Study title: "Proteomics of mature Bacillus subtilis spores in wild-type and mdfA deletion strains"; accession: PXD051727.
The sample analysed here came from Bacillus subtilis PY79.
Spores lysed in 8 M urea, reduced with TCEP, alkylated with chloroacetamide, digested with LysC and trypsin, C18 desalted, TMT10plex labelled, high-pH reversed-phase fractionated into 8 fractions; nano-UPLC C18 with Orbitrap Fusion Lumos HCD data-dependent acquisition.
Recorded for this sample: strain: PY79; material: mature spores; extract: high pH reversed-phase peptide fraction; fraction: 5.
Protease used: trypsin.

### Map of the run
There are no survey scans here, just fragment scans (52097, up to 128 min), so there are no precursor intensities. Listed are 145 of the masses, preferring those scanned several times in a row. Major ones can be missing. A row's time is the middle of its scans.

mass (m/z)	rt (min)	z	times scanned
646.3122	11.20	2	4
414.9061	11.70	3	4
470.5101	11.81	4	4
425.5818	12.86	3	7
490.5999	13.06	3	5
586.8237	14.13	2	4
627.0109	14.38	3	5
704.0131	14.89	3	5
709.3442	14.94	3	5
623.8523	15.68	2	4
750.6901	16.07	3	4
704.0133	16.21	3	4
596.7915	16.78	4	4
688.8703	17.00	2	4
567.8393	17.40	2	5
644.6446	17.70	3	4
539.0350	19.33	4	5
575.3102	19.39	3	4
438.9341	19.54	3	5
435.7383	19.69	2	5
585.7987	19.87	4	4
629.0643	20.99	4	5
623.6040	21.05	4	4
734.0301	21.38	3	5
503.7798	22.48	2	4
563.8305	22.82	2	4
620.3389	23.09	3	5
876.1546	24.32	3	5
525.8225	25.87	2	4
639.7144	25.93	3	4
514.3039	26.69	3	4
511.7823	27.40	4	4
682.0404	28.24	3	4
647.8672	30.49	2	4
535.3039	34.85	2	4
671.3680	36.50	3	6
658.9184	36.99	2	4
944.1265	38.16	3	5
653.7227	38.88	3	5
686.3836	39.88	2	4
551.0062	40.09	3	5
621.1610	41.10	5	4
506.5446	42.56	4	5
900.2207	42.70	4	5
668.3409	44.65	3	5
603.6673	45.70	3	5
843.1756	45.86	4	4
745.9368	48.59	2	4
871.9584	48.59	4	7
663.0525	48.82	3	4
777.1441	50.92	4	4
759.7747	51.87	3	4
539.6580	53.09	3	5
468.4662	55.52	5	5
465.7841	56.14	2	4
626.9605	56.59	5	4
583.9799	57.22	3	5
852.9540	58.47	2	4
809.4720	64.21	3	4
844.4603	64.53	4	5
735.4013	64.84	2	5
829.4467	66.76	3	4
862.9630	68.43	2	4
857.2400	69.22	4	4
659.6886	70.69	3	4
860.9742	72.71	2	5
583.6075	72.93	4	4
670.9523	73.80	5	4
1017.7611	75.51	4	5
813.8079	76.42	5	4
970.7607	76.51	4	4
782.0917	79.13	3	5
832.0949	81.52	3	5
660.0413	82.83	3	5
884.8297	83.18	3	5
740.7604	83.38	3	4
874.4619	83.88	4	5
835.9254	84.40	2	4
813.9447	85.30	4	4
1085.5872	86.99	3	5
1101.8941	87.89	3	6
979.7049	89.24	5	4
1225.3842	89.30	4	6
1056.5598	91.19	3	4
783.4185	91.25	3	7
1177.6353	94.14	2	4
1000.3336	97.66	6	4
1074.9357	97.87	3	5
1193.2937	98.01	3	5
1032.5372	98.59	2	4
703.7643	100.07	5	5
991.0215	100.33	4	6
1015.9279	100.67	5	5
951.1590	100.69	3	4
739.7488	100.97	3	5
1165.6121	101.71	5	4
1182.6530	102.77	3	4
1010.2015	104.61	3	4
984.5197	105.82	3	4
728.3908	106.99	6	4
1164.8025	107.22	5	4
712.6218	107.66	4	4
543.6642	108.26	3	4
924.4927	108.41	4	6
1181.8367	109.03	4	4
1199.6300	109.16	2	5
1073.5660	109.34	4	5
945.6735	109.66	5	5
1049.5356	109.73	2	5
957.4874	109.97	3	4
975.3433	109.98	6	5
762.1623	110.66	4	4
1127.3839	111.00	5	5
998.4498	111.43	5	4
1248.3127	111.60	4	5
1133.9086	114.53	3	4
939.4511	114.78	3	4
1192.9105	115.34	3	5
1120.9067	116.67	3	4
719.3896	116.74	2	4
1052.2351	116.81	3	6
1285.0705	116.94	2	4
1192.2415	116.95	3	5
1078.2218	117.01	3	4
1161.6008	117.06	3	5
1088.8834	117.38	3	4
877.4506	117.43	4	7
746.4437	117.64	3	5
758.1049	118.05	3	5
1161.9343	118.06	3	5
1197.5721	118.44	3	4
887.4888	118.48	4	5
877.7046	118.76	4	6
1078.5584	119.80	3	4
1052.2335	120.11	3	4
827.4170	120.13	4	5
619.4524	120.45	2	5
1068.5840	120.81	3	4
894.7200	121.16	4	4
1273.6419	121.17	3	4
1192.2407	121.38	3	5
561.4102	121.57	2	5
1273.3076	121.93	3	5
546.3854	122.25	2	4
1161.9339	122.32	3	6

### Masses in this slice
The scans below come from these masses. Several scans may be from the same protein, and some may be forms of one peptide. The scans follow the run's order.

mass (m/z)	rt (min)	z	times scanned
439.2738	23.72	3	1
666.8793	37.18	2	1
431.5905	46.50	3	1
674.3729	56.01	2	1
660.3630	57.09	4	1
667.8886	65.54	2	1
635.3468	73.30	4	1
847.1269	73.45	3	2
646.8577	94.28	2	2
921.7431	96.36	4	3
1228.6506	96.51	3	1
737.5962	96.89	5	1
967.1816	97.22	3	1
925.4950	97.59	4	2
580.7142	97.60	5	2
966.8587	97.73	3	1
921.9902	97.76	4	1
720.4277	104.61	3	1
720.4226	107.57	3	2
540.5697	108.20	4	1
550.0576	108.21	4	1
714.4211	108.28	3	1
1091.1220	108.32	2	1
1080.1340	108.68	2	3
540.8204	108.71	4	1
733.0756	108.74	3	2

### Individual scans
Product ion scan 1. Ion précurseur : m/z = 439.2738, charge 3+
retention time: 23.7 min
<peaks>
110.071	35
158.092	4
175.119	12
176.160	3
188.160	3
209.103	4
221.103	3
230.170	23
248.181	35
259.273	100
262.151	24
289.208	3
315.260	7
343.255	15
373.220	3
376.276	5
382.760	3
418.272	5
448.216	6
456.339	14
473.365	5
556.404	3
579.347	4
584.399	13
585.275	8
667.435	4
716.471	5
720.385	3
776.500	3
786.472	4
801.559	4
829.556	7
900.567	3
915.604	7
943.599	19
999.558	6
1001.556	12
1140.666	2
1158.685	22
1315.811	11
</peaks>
Annotated peaks: 175.119 (y1), 373.220 (y3), 716.471 (b2), 829.556 (b3), 943.599 (b4), 158.092 (y1-NH3), 801.559 (a3), 915.604 (a4), 1315.811 (p), 230.170 (whole tag)
Likeliest peptide: (+229.16)-EK(+229.16)LNPTR, probability 0.90

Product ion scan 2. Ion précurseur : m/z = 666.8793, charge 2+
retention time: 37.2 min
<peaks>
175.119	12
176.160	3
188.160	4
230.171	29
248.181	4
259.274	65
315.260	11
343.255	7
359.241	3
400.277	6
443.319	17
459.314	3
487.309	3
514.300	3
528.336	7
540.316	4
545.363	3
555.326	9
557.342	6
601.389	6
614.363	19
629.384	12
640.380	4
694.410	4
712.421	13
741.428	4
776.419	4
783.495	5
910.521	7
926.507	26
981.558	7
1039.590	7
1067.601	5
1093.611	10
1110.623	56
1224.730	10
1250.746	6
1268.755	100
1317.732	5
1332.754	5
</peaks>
Annotated peaks: 175.119 (y1), 359.241 (y3), 557.342 (y5), 343.255 (b1), 400.277 (b2), 528.336 (b3), 629.384 (b4), 776.419 (b5), 540.316 (y5-NH3), 640.380 (y6-CH4SO), 741.428 (y7-CH4SO), 926.507 (y9-CH4SO), 712.421 (b5-CH4SO), 910.521 (b7-CH4SO), 981.558 (b8-CH4SO), 315.260 (a1), 601.389 (a4), 1332.754 (p), 230.171 (whole tag)
Likeliest peptide: (+229.16)-IGQTM(+15.99)PTALR, probability 0.90

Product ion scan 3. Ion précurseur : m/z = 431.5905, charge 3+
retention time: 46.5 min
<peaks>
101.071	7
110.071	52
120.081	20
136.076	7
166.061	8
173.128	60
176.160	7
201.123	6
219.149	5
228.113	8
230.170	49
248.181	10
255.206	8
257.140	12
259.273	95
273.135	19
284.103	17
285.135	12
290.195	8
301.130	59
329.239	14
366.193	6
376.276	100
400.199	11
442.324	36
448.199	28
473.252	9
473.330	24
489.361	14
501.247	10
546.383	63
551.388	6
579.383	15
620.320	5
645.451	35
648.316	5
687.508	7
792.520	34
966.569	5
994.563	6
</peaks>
Annotated peaks: 376.276 (y1), 489.361 (y2), 546.383 (y3), 645.451 (y4), 792.520 (y5), 201.123 (b2), 501.247 (b4), 648.316 (b5), 173.128 (a2), 473.252 (a4), 620.320 (a5), 257.140 (internal HF-CO), 273.135 (internal YH-CO), 285.135 (internal HF), 301.130 (internal YH), 400.199 (internal VYH), 448.199 (internal YHF), 110.071 (H immonium), 120.081 (F immonium), 136.076 (Y immonium), 230.170 (whole tag)
Likeliest peptide: TVYHFVGIK(+229.16), probability 0.99

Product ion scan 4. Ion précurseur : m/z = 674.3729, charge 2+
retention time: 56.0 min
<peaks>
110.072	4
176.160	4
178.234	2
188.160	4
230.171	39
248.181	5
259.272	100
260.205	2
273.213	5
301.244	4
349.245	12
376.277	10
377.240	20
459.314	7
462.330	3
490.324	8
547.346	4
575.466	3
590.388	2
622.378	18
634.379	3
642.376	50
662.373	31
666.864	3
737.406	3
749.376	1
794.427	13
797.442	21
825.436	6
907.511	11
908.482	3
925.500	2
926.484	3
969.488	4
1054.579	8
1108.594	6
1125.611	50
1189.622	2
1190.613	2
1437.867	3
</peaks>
Annotated peaks: 376.277 (y1), 377.240 (b1), 490.324 (b2), 547.346 (b3), 662.373 (b4), 825.436 (b5), 459.314 (y2-CH4SO), 622.378 (y3-CH4SO), 737.406 (y4-CH4SO), 794.427 (y5-CH4SO), 907.511 (y6-CH4SO), 349.245 (a1), 462.330 (a2), 634.379 (a4), 797.442 (a5), 642.376 (p-CH4SO++), 230.171 (whole tag)
Likeliest peptide: (+229.16)-FLGDYM(+15.99)K(+229.16), probability 0.99

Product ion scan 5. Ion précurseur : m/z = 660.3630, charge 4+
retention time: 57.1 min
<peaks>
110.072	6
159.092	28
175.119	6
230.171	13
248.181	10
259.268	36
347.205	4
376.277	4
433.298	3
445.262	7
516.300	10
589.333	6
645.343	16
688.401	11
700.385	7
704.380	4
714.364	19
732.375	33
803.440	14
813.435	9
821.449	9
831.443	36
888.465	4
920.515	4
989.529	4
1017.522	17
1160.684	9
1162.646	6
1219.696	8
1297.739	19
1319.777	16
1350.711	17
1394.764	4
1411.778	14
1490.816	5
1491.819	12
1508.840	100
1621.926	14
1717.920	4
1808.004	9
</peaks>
Annotated peaks: 175.119 (y1), 347.205 (y3), 589.333 (y5), 688.401 (y6), 1160.684 (y8), 1297.739 (y9), 1411.778 (y10), 1508.840 (y11), 1621.926 (y12), 1808.004 (y13), 445.262 (b2), 516.300 (b3), 645.343 (b4), 732.375 (b5), 831.443 (b6), 1017.522 (b7), 1394.764 (y10-NH3), 1491.819 (y11-NH3), 714.364 (b5-H2O), 813.435 (b6-H2O), 704.380 (a5), 989.529 (a7), 821.449 (internal PNHK(+229.16)D), 920.515 (internal PNHK(+229.16)DV), 110.072 (H immonium), 159.092 (W immonium), 230.171 (whole tag)
Likeliest peptide: (+229.16)-SQAESVWLPNHK(+229.16)DVLETAR, probability 0.99

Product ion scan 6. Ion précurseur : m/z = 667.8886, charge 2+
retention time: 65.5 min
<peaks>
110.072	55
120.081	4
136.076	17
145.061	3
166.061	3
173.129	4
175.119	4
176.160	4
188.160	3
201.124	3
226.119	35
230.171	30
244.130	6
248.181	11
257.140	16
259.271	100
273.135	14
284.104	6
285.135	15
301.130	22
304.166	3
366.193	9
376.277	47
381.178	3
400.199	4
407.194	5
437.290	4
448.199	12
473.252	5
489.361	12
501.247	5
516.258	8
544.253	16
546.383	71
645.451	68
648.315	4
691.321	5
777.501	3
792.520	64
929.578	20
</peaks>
Compared with scan 3, the neutral mass is about 42.01 Da heavier. Shared peaks include that scan's y1, y2, y3, y4 and y5.
Annotated peaks: 376.277 (y1), 489.361 (y2), 546.383 (y3), 645.451 (y4), 792.520 (y5), 929.578 (y6), 257.140 (internal HF-CO), 273.135 (internal YH-CO), 285.135 (internal HF), 301.130 (internal YH), 304.166 (internal FVG), 400.199 (internal VYH), 448.199 (internal YHF), 110.072 (H immonium), 120.081 (F immonium), 136.076 (Y immonium), 230.171 (whole tag)
Likeliest peptide: (+42.01)-TVYHFVGIK(+229.16), probability 0.99

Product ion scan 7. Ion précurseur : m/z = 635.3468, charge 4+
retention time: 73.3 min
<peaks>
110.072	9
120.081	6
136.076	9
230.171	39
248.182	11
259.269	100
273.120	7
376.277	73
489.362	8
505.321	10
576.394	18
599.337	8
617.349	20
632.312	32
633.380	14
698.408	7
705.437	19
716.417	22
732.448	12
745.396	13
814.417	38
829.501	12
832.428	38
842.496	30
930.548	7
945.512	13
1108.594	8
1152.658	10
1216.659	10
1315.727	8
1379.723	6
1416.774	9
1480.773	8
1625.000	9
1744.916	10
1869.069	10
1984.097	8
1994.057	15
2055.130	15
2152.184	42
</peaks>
Annotated peaks: 376.277 (y1), 489.362 (y2), 576.394 (y3), 705.437 (y4), 842.496 (y5), 1216.659 (y9), 1480.773 (y11), 632.312 (b4), 745.396 (b5), 832.428 (b6), 945.512 (b7), 1379.723 (b11), 1152.658 (y9-CH4SO), 1315.727 (y10-CH4SO), 1416.774 (y11-CH4SO), 814.417 (b6-H2O), 110.072 (H immonium), 136.076 (Y immonium), 230.171 (whole tag)
Likeliest peptide: (+229.16)-EGTDLSIITYGAM(+15.99)VHESLK(+229.16), probability 0.99

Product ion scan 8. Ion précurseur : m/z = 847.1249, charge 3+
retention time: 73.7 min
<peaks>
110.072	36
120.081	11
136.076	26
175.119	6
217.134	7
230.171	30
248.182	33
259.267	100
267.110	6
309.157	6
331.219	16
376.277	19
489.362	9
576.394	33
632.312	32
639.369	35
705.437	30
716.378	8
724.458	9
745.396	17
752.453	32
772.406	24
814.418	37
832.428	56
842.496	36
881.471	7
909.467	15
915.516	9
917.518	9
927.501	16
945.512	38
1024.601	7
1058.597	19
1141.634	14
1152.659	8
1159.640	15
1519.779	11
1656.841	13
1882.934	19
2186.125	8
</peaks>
Annotated peaks: 376.277 (y1), 489.362 (y2), 576.394 (y3), 705.437 (y4), 842.496 (y5), 632.312 (b4), 745.396 (b5), 832.428 (b6), 945.512 (b7), 1058.597 (b8), 1159.640 (b9), 1024.601 (y7-CH4SO), 1152.659 (y9-CH4SO), 814.418 (b6-H2O), 927.501 (b7-H2O), 1141.634 (b9-H2O), 331.219 (a1), 917.518 (a7), 267.110 (internal HE), 110.072 (H immonium), 136.076 (Y immonium), 230.171 (whole tag)
Likeliest peptide: (+229.16)-EGTDLSIITYGAM(+15.99)VHESLK(+229.16) isolated at M+1, probability 0.98

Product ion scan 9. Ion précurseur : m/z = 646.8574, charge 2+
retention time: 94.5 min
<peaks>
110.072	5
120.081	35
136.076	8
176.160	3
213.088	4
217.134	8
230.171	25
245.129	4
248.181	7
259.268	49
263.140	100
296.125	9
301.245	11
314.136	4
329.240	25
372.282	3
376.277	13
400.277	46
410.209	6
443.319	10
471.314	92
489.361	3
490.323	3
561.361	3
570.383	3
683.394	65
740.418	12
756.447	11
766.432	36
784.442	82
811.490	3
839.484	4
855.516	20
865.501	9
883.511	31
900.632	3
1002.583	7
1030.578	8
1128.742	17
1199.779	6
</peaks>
Annotated peaks: 263.140 (y2), 410.209 (y3), 329.240 (b1), 400.277 (b2), 471.314 (b3), 683.394 (b5), 784.442 (b6), 883.511 (b7), 1030.578 (b8), 245.129 (y2-H2O), 766.432 (b6-H2O), 865.501 (b7-H2O), 301.245 (a1), 372.282 (a2), 443.319 (a3), 756.447 (a6), 855.516 (a7), 1002.583 (a8), 213.088 (internal PD), 296.125 (internal PDT-H2O), 314.136 (internal PDT), 120.081 (F immonium), 230.171 (whole tag)
Likeliest peptide: (+229.16)-VAAPDTVFPF, probability 0.99

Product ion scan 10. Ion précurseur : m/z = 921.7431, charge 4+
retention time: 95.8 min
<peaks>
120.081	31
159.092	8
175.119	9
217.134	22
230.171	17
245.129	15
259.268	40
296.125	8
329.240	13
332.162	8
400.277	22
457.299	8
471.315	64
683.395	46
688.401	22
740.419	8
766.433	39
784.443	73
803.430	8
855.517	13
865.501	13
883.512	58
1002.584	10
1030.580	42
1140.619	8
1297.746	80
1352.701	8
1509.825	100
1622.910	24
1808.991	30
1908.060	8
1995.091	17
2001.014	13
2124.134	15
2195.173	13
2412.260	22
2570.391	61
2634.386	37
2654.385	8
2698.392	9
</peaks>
Compared with scan 5, this peptide measures about 1045.52 Da heavier. Recurring here: scan 5's y1, y6 and y9.
Annotated peaks: 175.119 (y1), 688.401 (y6), 803.430 (y7), 1297.746 (y9), 1509.825 (y11), 1622.910 (y12), 1808.991 (y13), 1908.060 (y14), 1995.091 (y15), 2124.134 (y16), 2195.173 (y17), 2654.385 (y21), 329.240 (b1), 400.277 (b2), 471.315 (b3), 683.395 (b5), 784.443 (b6), 883.512 (b7), 1030.580 (b8), 766.433 (b6-H2O), 865.501 (b7-H2O), 855.517 (a7), 1002.584 (a8), 217.134 (internal FP-CO), 245.129 (internal FP), 332.162 (internal PFS), 120.081 (F immonium), 159.092 (W immonium), 230.171 (whole tag)
Likeliest peptide: (+229.16)-VAAPDTVFPFSQAESVWLPN(+0.98)HK(+229.16)DVLETAR, probability 0.98

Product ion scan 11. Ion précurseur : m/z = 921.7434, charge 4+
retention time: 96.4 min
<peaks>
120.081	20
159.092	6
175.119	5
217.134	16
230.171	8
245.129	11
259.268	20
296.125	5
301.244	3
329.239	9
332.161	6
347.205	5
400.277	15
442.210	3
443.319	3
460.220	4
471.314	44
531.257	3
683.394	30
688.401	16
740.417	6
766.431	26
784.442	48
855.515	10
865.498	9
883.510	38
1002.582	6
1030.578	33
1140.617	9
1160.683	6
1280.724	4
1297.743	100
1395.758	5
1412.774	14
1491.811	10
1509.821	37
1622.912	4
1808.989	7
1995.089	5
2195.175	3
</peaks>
Same precursor as scan 10. Recurring here: that scan's y1, y6, y9, y11, y12, y13, y15 and y17.
Annotated peaks: 175.119 (y1), 347.205 (y3), 688.401 (y6), 1160.683 (y8), 1297.743 (y9), 1412.774 (y10), 1509.821 (y11), 1622.912 (y12), 1808.989 (y13), 1995.089 (y15), 2195.175 (y17), 329.239 (b1), 400.277 (b2), 471.314 (b3), 683.394 (b5), 784.442 (b6), 883.510 (b7), 1030.578 (b8), 1280.724 (y9-NH3), 1395.758 (y10-NH3), 1491.811 (y11-H2O), 766.431 (b6-H2O), 865.498 (b7-H2O), 301.244 (a1), 443.319 (a3), 855.515 (a7), 1002.582 (a8), 217.134 (internal FP-CO), 245.129 (internal FP), 332.161 (internal PFS), 460.220 (internal PFSQ), 531.257 (internal PFSQA), 120.081 (F immonium), 159.092 (W immonium), 230.171 (whole tag)
Likeliest peptide: (+229.16)-VAAPDTVFPFSQAESVWLPN(+0.98)HK(+229.16)DVLETAR, probability 0.99

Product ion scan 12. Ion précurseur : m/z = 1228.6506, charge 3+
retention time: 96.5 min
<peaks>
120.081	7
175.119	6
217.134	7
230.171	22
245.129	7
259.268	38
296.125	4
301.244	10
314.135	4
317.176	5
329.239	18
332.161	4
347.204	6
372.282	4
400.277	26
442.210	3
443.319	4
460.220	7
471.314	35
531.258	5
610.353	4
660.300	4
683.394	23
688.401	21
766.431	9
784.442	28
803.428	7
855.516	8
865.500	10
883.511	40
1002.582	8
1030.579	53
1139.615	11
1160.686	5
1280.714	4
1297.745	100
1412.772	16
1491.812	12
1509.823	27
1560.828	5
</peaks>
Same neutral mass as scan 10, at another charge. The peaks in common include that scan's b6, b7, b8, y1, y6, y7, y9 and y11.
Annotated peaks: 175.119 (y1), 347.204 (y3), 688.401 (y6), 803.428 (y7), 1160.686 (y8), 1297.745 (y9), 1412.772 (y10), 1509.823 (y11), 329.239 (b1), 400.277 (b2), 471.314 (b3), 683.394 (b5), 784.442 (b6), 883.511 (b7), 1030.579 (b8), 1560.828 (b13), 1280.714 (y9-NH3), 1491.812 (y11-H2O), 766.431 (b6-H2O), 865.500 (b7-H2O), 301.244 (a1), 372.282 (a2), 443.319 (a3), 855.516 (a7), 1002.582 (a8), 217.134 (internal FP-CO), 245.129 (internal FP), 296.125 (internal PDT-H2O), 314.135 (internal PDT), 332.161 (internal PFS), 460.220 (internal PFSQ), 531.258 (internal PFSQA), 610.353 (internal N(+0.98)HK(+229.16)), 660.300 (internal PFSQAE), 120.081 (F immonium), 230.171 (whole tag)
Likeliest peptide: (+229.16)-VAAPDTVFPFSQAESVWLPN(+0.98)HK(+229.16)DVLETAR, probability 0.98

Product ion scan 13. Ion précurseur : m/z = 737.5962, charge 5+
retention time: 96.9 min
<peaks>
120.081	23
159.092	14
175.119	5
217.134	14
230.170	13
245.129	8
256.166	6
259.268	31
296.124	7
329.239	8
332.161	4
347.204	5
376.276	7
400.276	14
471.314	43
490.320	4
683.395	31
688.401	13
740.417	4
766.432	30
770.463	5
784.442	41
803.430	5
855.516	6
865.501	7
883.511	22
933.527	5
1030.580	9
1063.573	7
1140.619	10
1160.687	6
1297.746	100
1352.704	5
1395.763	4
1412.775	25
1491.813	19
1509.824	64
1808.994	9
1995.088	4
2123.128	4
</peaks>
The same neutral mass as scan 11, at another charge. The peaks in common include scan 11's y3, y6, y8, y9, y10, y11, y13 and y15.
Annotated peaks: 175.119 (y1), 347.204 (y3), 688.401 (y6), 803.430 (y7), 1160.687 (y8), 1297.746 (y9), 1412.775 (y10), 1509.824 (y11), 1808.994 (y13), 1995.088 (y15), 329.239 (b1), 400.276 (b2), 471.314 (b3), 683.395 (b5), 784.442 (b6), 883.511 (b7), 1030.580 (b8), 1491.813 (y11-H2O), 766.432 (b6-H2O), 865.501 (b7-H2O), 855.516 (a7), 217.134 (internal FP-CO), 245.129 (internal FP), 332.161 (internal PFS), 120.081 (F immonium), 159.092 (W immonium), 230.170 (whole tag)
Likeliest peptide: (+229.16)-VAAPDTVFPFSQAESVWLPN(+0.98)HK(+229.16)DVLETAR, probability 0.99

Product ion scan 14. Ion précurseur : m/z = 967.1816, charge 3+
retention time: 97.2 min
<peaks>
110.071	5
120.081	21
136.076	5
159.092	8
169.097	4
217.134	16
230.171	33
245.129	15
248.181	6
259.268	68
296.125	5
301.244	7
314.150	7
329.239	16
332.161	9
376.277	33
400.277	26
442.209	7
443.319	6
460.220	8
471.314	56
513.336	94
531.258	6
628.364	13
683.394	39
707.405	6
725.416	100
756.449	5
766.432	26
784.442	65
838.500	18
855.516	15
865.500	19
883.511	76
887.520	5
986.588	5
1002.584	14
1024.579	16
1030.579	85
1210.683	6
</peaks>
Against scan 12, this peptide measures about 784.41 Da lighter. The peaks in common include that scan's b1, b2, b3, b5, b6, b7 and b8. Moved by the same mass: scan 12's y8 to 376.277 (y1 here), y9 to 513.336 (y2 here), y10 to 628.364 (y3 here), y11 to 725.416 (y4 here).
Annotated peaks: 376.277 (y1), 513.336 (y2), 628.364 (y3), 725.416 (y4), 838.500 (y5), 1024.579 (y6), 1210.683 (y8), 329.239 (b1), 400.277 (b2), 471.314 (b3), 683.394 (b5), 784.442 (b6), 883.511 (b7), 1030.579 (b8), 707.405 (y4-H2O), 766.432 (b6-H2O), 865.500 (b7-H2O), 301.244 (a1), 443.319 (a3), 756.449 (a6), 855.516 (a7), 1002.584 (a8), 169.097 (internal AP), 217.134 (internal FP-CO), 245.129 (internal FP), 314.150 (internal PFS-H2O), 332.161 (internal PFS), 460.220 (internal PFSQ), 531.258 (internal PFSQA), 110.071 (H immonium), 120.081 (F immonium), 159.092 (W immonium), 230.171 (whole tag)
Likeliest peptide: (+229.16)-VAAPDTVFPFSQAESVWLPN(+0.98)HK(+229.16), probability 0.99

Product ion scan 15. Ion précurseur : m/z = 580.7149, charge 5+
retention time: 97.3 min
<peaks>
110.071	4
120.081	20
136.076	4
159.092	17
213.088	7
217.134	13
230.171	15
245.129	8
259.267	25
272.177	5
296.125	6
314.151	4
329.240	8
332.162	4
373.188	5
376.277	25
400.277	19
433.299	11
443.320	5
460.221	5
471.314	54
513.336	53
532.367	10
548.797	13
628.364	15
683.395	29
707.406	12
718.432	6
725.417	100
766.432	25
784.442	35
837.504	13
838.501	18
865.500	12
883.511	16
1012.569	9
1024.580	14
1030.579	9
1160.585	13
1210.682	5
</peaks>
Same neutral mass as scan 14, in a different charge state and at about the same time. Shared peaks include scan 14's b8, y1, y2, y3, y4, y5, y6 and y8.
Annotated peaks: 376.277 (y1), 513.336 (y2), 628.364 (y3), 725.417 (y4), 838.501 (y5), 1024.580 (y6), 1210.682 (y8), 329.240 (b1), 400.277 (b2), 471.314 (b3), 683.395 (b5), 784.442 (b6), 883.511 (b7), 1030.579 (b8), 707.406 (y4-H2O), 766.432 (b6-H2O), 865.500 (b7-H2O), 1012.569 (b8-H2O), 443.320 (a3), 213.088 (internal PD), 217.134 (internal FP-CO), 245.129 (internal FP), 314.151 (internal PFS-H2O), 332.162 (internal PFS), 373.188 (internal SVW), 460.221 (internal PFSQ), 110.071 (H immonium), 120.081 (F immonium), 159.092 (W immonium), 230.171 (whole tag)
Likeliest peptide: (+229.16)-VAAPDTVFPFSQAESVWLPN(+0.98)HK(+229.16), probability 0.99

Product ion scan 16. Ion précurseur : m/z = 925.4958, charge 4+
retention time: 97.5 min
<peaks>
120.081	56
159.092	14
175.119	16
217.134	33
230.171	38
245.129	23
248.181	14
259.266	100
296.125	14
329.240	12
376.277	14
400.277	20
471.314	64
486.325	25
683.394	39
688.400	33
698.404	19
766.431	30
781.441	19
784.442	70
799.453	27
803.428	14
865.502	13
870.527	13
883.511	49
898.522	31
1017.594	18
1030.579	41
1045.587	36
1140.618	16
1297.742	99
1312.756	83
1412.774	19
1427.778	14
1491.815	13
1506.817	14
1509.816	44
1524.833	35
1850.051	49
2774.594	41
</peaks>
Annotated peaks: 175.119 (y1), 688.400 (y6), 803.428 (y7), 1297.742 (y9), 329.240 (b1), 400.277 (b2), 471.314 (b3), 683.394 (b5), 784.442 (b6), 883.511 (b7), 1030.579 (b8), 1491.815 (y11-NH3), 766.431 (b6-H2O), 865.502 (b7-H2O), 217.134 (internal FP-CO), 245.129 (internal FP), 120.081 (F immonium), 159.092 (W immonium), 230.171 (whole tag)
Likeliest peptide: (+229.16)-VAAPDTVFPFSQAESVW(+15.99)LPNHK(+229.16)DVLETAR, probability 0.25 / (+229.16)-VAAPDTVFPFSQAESVWLP(+15.99)NHK(+229.16)DVLETAR, probability 0.05
Too few site-determining ions to place the modification firmly.

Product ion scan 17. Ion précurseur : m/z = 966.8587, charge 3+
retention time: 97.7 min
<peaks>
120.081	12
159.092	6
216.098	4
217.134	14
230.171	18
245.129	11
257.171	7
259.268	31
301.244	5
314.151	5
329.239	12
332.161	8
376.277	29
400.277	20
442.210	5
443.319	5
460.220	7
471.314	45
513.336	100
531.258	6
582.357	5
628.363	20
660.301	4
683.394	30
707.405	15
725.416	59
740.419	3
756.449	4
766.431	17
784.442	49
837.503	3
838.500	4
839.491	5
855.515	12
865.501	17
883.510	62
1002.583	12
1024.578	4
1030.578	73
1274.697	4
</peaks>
Relative to scan 14, the neutral mass is about 0.97 Da lighter. Recurring here: scan 14's b2, b3, b5, b6, b7, b8, y1 and y2.
Annotated peaks: 376.277 (y1), 513.336 (y2), 257.171 (y2++), 329.239 (b1), 400.277 (b2), 471.314 (b3), 683.394 (b5), 784.442 (b6), 883.510 (b7), 1030.578 (b8), 1274.697 (b10), 707.405 (y4-NH3), 766.431 (b6-H2O), 865.501 (b7-H2O), 301.244 (a1), 443.319 (a3), 756.449 (a6), 855.515 (a7), 1002.583 (a8), 216.098 (internal SQ), 217.134 (internal FP-CO), 245.129 (internal FP), 314.151 (internal PFS-H2O), 332.161 (internal PFS), 460.220 (internal PFSQ), 531.258 (internal PFSQA), 660.301 (internal PFSQAE), 120.081 (F immonium), 159.092 (W immonium), 230.171 (whole tag)
Likeliest peptide: (+229.16)-VAAPDTVFPFSQAESVWLPNHK(+229.16), probability 0.99

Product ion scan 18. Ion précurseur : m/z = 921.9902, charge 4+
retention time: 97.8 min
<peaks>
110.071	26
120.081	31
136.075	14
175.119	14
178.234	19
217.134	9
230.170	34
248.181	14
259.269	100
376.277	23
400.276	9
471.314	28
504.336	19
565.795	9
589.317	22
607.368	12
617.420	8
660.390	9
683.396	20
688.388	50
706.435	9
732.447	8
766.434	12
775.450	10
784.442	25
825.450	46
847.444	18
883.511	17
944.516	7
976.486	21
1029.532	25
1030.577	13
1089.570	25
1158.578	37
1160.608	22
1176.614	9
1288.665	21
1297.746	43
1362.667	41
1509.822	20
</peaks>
Annotated peaks: 175.119 (y1), 1297.746 (y9), 1509.822 (y11), 400.276 (b2), 471.314 (b3), 683.396 (b5), 784.442 (b6), 883.511 (b7), 1030.577 (b8), 1089.570 (y17-NH3++), 766.434 (b6-H2O), 110.071 (H immonium), 120.081 (F immonium), 230.170 (whole tag)
Likeliest peptide: (+229.16)-VAAPDTVFPFSQAESVWLPN(+0.98)HK(+229.16)DVLETAR isolated at M+1, probability 0.75 / (+229.16)-VAAPDTVFPFSQ(+0.98)AESVWLPN(+0.98)HK(+229.16)DVLETAR, probability 0.15
Either deamidation, or the instrument picked a heavier isotope.

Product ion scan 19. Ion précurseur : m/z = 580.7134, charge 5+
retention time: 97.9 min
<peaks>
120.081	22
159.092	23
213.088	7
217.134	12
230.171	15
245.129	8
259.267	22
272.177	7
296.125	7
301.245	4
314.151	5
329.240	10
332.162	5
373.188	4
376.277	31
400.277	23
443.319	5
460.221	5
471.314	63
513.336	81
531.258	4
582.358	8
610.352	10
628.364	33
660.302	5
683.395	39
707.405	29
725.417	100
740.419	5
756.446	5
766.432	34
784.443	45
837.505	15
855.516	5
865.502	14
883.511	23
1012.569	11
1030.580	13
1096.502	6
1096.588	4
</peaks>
The same precursor as scan 15. Shared peaks include that scan's b5, b6, b7, b8, y1, y2, y3 and y4.
Annotated peaks: 376.277 (y1), 513.336 (y2), 628.364 (y3), 725.417 (y4), 329.240 (b1), 400.277 (b2), 471.314 (b3), 683.395 (b5), 784.443 (b6), 883.511 (b7), 1030.580 (b8), 610.352 (y3-H2O), 707.405 (y4-H2O), 766.432 (b6-H2O), 865.502 (b7-H2O), 1012.569 (b8-H2O), 301.245 (a1), 443.319 (a3), 756.446 (a6), 855.516 (a7), 213.088 (internal PD), 217.134 (internal FP-CO), 245.129 (internal FP), 314.151 (internal PFS-H2O), 332.162 (internal PFS), 373.188 (internal SVW), 460.221 (internal PFSQ), 531.258 (internal PFSQA), 660.302 (internal PFSQAE), 120.081 (F immonium), 159.092 (W immonium), 230.171 (whole tag)
Likeliest peptide: (+229.16)-VAAPDTVFPFSQAESVWLPN(+0.98)HK(+229.16), probability 0.99

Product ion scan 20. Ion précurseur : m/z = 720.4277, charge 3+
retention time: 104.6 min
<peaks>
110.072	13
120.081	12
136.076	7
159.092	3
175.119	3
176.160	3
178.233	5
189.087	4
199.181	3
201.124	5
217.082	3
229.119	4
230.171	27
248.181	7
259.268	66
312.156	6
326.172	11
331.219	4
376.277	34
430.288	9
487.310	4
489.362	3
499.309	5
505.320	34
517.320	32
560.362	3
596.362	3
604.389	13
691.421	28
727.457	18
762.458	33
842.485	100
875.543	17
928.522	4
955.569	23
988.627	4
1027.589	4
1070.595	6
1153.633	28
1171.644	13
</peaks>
Annotated peaks: 376.277 (y1), 505.320 (y2), 604.389 (y3), 691.421 (y4), 762.458 (y5), 875.543 (y6), 988.627 (y7), 331.219 (b1), 430.288 (b2), 517.320 (b3), 727.457 (b5), 842.485 (b6), 955.569 (b7), 1070.595 (b8), 1171.644 (b9), 487.310 (y2-H2O), 499.309 (b3-H2O), 596.362 (b4-H2O), 1153.633 (b9-H2O), 189.087 (internal DT-CO), 201.124 (internal LD-CO), 217.082 (internal DT), 229.119 (internal LD), 326.172 (internal PLD), 230.171 (whole tag)
Likeliest peptide: (+229.16)-TVSPLDIDTIIASVEK(+229.16), probability 0.99

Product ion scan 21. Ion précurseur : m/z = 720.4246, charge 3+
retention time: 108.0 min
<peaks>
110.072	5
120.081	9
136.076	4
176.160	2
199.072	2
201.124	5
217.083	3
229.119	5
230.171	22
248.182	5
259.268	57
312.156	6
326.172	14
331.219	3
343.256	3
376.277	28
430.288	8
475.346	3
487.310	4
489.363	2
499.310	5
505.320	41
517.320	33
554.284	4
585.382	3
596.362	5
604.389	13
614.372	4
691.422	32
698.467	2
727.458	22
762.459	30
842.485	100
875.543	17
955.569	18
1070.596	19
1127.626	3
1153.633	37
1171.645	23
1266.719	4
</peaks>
Same precursor as scan 20, but 3 min later. Recurring here: that scan's b8, b9, y1, y2, y3, y4, y5 and y6.
Annotated peaks: 376.277 (y1), 505.320 (y2), 604.389 (y3), 691.422 (y4), 762.459 (y5), 875.543 (y6), 331.219 (b1), 430.288 (b2), 517.320 (b3), 614.372 (b4), 727.458 (b5), 842.485 (b6), 955.569 (b7), 1070.596 (b8), 1171.645 (b9), 487.310 (y2-H2O), 499.310 (b3-H2O), 596.362 (b4-H2O), 1153.633 (b9-H2O), 1266.719 (b10-H2O), 199.072 (internal DT-H2O), 201.124 (internal LD-CO), 217.083 (internal DT), 229.119 (internal LD), 326.172 (internal PLD), 554.284 (internal PLDID), 230.171 (whole tag)
Likeliest peptide: (+229.16)-TVSPLDIDTIIASVEK(+229.16), probability 0.99

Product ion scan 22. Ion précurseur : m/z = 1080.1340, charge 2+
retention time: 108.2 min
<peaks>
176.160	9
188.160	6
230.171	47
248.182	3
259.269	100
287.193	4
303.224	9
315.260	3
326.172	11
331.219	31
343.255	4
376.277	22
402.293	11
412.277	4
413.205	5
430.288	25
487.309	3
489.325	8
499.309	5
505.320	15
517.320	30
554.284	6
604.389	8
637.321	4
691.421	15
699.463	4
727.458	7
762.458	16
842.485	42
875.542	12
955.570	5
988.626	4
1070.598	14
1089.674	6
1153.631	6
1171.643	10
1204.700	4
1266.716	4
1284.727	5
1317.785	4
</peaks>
Same neutral mass as scan 21, in a different charge state and at about the same time. Shared peaks include scan 21's b8, b9, y1, y2, y3, y4, y5 and y6.
Annotated peaks: 376.277 (y1), 505.320 (y2), 604.389 (y3), 691.421 (y4), 762.458 (y5), 875.542 (y6), 988.626 (y7), 1089.674 (y8), 1204.700 (y9), 1317.785 (y10), 331.219 (b1), 430.288 (b2), 517.320 (b3), 727.458 (b5), 842.485 (b6), 955.570 (b7), 1070.598 (b8), 1171.643 (b9), 1284.727 (b10), 487.309 (y2-H2O), 412.277 (b2-H2O), 499.309 (b3-H2O), 1153.631 (b9-H2O), 1266.716 (b10-H2O), 303.224 (a1), 402.293 (a2), 489.325 (a3), 699.463 (a5), 326.172 (internal PLD), 413.205 (internal SPLD), 554.284 (internal PLDID), 230.171 (whole tag)
Likeliest peptide: (+229.16)-TVSPLDIDTIIASVEK(+229.16), probability 0.99

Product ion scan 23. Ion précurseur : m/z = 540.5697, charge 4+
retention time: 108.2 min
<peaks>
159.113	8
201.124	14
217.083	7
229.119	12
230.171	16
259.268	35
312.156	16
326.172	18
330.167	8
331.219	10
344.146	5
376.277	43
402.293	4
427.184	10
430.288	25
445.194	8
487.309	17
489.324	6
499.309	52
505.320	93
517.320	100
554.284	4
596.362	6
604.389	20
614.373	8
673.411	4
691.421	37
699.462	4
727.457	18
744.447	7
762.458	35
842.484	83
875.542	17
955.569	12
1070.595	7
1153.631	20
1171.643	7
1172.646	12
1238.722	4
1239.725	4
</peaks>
Same neutral mass as scan 21, in a different charge state and at about the same time. Shared peaks include scan 21's b8, b9, y1, y2, y3, y4, y5 and y6.
Annotated peaks: 376.277 (y1), 505.320 (y2), 604.389 (y3), 691.421 (y4), 762.458 (y5), 875.542 (y6), 331.219 (b1), 430.288 (b2), 517.320 (b3), 614.373 (b4), 727.457 (b5), 842.484 (b6), 955.569 (b7), 1070.595 (b8), 1171.643 (b9), 487.309 (y2-H2O), 673.411 (y4-H2O), 744.447 (y5-H2O), 499.309 (b3-H2O), 596.362 (b4-H2O), 1153.631 (b9-H2O), 402.293 (a2), 489.324 (a3), 699.462 (a5), 201.124 (internal LD-CO), 217.083 (internal DT), 229.119 (internal LD), 312.156 (internal IDT-H2O), 326.172 (internal PLD), 330.167 (internal IDT), 344.146 (internal DID), 445.194 (internal DIDT), 554.284 (internal PLDID), 230.171 (whole tag)
Likeliest peptide: (+229.16)-TVSPLDIDTIIASVEK(+229.16), probability 0.99

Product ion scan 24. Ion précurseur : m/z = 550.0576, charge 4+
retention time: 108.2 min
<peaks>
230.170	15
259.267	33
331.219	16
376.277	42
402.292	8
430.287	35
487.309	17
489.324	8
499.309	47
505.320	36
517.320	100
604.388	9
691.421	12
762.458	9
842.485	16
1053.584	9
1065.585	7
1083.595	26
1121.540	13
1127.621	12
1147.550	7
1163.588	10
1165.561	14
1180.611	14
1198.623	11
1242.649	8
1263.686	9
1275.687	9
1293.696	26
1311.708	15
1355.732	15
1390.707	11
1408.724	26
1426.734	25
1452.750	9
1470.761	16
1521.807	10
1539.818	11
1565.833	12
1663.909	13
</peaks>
Against scan 20, the neutral mass is about 37.94 Da heavier. Shared peaks include that scan's b2, b3, b6, y1, y2, y3, y4 and y5.
Annotated peaks: 376.277 (y1), 505.320 (y2), 604.388 (y3), 691.421 (y4), 762.458 (y5), 1242.649 (y9), 1355.732 (y10), 1470.761 (y11), 331.219 (b1), 430.287 (b2), 517.320 (b3), 842.485 (b6), 487.309 (y2-H2O), 1452.750 (y11-H2O), 1565.833 (y12-H2O), 499.309 (b3-H2O), 402.292 (a2), 489.324 (a3), 230.170 (whole tag)
Likeliest peptide: (+229.16)-TVSPLDIDTIIASVEK(+229.16) with a calcium ion in place of two protons (+37.947 Da); the site is not settled, probability 0.90

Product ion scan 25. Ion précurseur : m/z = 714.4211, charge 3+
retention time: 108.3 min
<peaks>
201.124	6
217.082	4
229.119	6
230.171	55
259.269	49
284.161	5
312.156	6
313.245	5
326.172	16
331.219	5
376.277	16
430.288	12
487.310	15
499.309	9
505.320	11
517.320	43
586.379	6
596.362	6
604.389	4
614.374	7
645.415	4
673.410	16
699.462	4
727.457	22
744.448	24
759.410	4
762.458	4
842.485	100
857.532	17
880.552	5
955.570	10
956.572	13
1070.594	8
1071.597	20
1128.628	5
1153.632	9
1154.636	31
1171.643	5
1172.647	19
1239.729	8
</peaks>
Annotated peaks: no ion series assigned
Likeliest peptide: unassigned

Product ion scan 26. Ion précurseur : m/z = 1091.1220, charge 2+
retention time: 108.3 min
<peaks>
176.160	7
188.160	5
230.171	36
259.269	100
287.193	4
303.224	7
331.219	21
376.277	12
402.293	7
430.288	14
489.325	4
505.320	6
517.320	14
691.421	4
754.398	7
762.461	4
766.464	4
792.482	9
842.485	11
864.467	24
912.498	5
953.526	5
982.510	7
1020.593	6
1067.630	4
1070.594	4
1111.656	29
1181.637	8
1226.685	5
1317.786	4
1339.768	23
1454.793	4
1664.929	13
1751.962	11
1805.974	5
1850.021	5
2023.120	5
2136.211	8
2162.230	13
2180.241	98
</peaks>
Annotated peaks: no ion series assigned
Likeliest peptide: unidentified

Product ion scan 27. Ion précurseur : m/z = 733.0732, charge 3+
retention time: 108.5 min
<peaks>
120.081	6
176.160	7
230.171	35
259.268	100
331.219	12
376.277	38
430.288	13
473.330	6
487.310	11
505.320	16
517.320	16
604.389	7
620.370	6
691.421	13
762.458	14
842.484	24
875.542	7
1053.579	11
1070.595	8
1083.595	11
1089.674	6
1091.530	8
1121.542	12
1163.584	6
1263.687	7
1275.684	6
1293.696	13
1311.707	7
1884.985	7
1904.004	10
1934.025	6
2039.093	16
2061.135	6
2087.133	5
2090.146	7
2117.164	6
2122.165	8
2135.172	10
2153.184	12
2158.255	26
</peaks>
The same neutral mass as scan 24, at another charge and at about the same time. Shared peaks include that scan's b2, b3, b6, y1, y2, y3, y4 and y5.
Annotated peaks: 376.277 (y1), 505.320 (y2), 604.389 (y3), 691.421 (y4), 762.458 (y5), 875.542 (y6), 1089.674 (y8), 331.219 (b1), 430.288 (b2), 517.320 (b3), 842.484 (b6), 487.310 (y2-H2O), 230.171 (whole tag)
Likeliest peptide: (+229.16)-TVSPLDIDTIIASVEK(+229.16) plus a calcium ion in place of two protons (+37.947 Da), site not determined, probability 0.90

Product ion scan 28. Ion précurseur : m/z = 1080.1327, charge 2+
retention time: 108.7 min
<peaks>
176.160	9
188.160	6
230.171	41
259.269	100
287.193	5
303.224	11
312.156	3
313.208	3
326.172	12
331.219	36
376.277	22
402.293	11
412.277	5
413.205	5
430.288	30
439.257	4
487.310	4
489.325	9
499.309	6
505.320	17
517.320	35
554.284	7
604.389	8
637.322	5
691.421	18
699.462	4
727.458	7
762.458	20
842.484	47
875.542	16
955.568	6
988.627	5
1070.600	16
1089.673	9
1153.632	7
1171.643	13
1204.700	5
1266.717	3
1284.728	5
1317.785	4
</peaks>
Same neutral mass as scan 21, at another charge. The peaks in common include that scan's b8, b9, y1, y2, y3, y4, y5 and y6.
Annotated peaks: 376.277 (y1), 505.320 (y2), 604.389 (y3), 691.421 (y4), 762.458 (y5), 875.542 (y6), 988.627 (y7), 1089.673 (y8), 1204.700 (y9), 1317.785 (y10), 331.219 (b1), 430.288 (b2), 517.320 (b3), 727.458 (b5), 842.484 (b6), 955.568 (b7), 1070.600 (b8), 1171.643 (b9), 1284.728 (b10), 487.310 (y2-H2O), 412.277 (b2-H2O), 499.309 (b3-H2O), 1153.632 (b9-H2O), 1266.717 (b10-H2O), 303.224 (a1), 402.293 (a2), 489.325 (a3), 699.462 (a5), 326.172 (internal PLD), 413.205 (internal SPLD), 439.257 (internal PLDI), 554.284 (internal PLDID), 230.171 (whole tag)
Likeliest peptide: (+229.16)-TVSPLDIDTIIASVEK(+229.16), probability 0.99

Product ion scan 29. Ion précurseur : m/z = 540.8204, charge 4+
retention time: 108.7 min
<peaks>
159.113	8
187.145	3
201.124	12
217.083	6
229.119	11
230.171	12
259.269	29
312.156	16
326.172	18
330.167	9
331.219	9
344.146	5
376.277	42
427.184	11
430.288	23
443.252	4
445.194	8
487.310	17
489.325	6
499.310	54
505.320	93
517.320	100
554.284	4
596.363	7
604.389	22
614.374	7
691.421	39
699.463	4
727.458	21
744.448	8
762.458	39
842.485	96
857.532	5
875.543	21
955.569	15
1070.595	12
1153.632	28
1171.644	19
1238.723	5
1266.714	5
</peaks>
Annotated peaks: 376.277 (y1), 505.320 (y2), 604.389 (y3), 691.421 (y4), 762.458 (y5), 875.543 (y6), 331.219 (b1), 430.288 (b2), 517.320 (b3), 614.374 (b4), 727.458 (b5), 842.485 (b6), 955.569 (b7), 1070.595 (b8), 1171.644 (b9), 487.310 (y2-H2O), 744.448 (y5-H2O), 857.532 (y6-H2O), 499.310 (b3-H2O), 596.363 (b4-H2O), 1153.632 (b9-H2O), 1266.714 (b10-H2O), 489.325 (a3), 699.463 (a5), 201.124 (internal LD-CO), 217.083 (internal DT), 229.119 (internal LD), 312.156 (internal IDT-H2O), 326.172 (internal PLD), 330.167 (internal IDT), 344.146 (internal DID), 443.252 (internal IDTI), 445.194 (internal DIDT), 554.284 (internal PLDID), 230.171 (whole tag)
Likeliest peptide: (+229.16)-TVSPLDIDTIIASVEK(+229.16) isolated at M+1, probability 0.99

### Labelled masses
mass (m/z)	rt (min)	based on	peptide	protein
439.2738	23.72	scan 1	(+229.16)-EK(+229.16)LNPTR	sdaAA
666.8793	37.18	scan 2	(+229.16)-IGQTM(+15.99)PTALR	sdaAA
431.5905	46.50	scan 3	TVYHFVGIK(+229.16)	murC
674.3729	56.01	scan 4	(+229.16)-FLGDYM(+15.99)K(+229.16)	murC
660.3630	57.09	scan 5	(+229.16)-SQAESVWLPNHK(+229.16)DVLETAR	pdhB
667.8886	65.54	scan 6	(+42.01)-TVYHFVGIK(+229.16)	murC
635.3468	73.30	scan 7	(+229.16)-EGTDLSIITYGAM(+15.99)VHESLK(+229.16)	pdhB
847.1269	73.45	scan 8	(+229.16)-EGTDLSIITYGAM(+15.99)VHESLK(+229.16) isolated at M+1	pdhB
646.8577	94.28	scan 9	(+229.16)-VAAPDTVFPF	pdhB
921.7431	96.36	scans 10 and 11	(+229.16)-VAAPDTVFPFSQAESVWLPN(+0.98)HK(+229.16)DVLETAR	pdhB
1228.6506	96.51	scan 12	(+229.16)-VAAPDTVFPFSQAESVWLPN(+0.98)HK(+229.16)DVLETAR	pdhB
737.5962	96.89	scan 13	(+229.16)-VAAPDTVFPFSQAESVWLPN(+0.98)HK(+229.16)DVLETAR	pdhB
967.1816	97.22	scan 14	(+229.16)-VAAPDTVFPFSQAESVWLPN(+0.98)HK(+229.16)	pdhB
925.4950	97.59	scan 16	(+229.16)-VAAPDTVFPFSQAESVW(+15.99)LPNHK(+229.16)DVLETAR (only a guess)	pdhB, if the peptide is right
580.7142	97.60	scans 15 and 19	(+229.16)-VAAPDTVFPFSQAESVWLPN(+0.98)HK(+229.16)	pdhB
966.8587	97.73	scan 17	(+229.16)-VAAPDTVFPFSQAESVWLPNHK(+229.16)	pdhB
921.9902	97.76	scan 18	(+229.16)-VAAPDTVFPFSQAESVWLPN(+0.98)HK(+229.16)DVLETAR isolated at M+1 (uncertain)	pdhB
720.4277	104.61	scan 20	(+229.16)-TVSPLDIDTIIASVEK(+229.16)	pdhB
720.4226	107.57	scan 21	(+229.16)-TVSPLDIDTIIASVEK(+229.16)	pdhB
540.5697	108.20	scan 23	(+229.16)-TVSPLDIDTIIASVEK(+229.16)	pdhB
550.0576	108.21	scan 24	(+229.16)-TVSPLDIDTIIASVEK(+229.16) + a calcium ion in place of two protons (+37.947 Da) (site open)	pdhB
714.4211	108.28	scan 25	unknown	-
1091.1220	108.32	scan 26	unknown	-
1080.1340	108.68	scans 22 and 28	(+229.16)-TVSPLDIDTIIASVEK(+229.16)	pdhB
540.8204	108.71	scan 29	(+229.16)-TVSPLDIDTIIASVEK(+229.16) isolated at M+1	pdhB
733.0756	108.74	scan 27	(+229.16)-TVSPLDIDTIIASVEK(+229.16) and a calcium ion in place of two protons (+37.947 Da), position not fixed by the fragments	pdhB

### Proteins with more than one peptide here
- Scans 1 and 2: 2 peptides of Probable L-serine dehydratase, alpha chain (sdaAA, O34607). These scans cover residues 130-136 and 257-266 of its 300 residues.
- Scans 3, 4 and 6: 2 peptides of UDP-N-acetylmuramate--L-alanine ligase (murC, P40778). These scans cover residues 2-10 and 93-99 of its 432 residues.
- Scans 5, 7, 8, 9, 10, 11, 12, 13, 14, 15, 17, 18, 19, 20, 21, 22, 23, 24, 27, 28 and 29: 6 peptides of Pyruvate dehydrogenase E1 component subunit beta (pdhB, P21882). These scans cover residues 201-219, 238-253 and 292-320 of its 325 residues. Scan 16 may belong here too.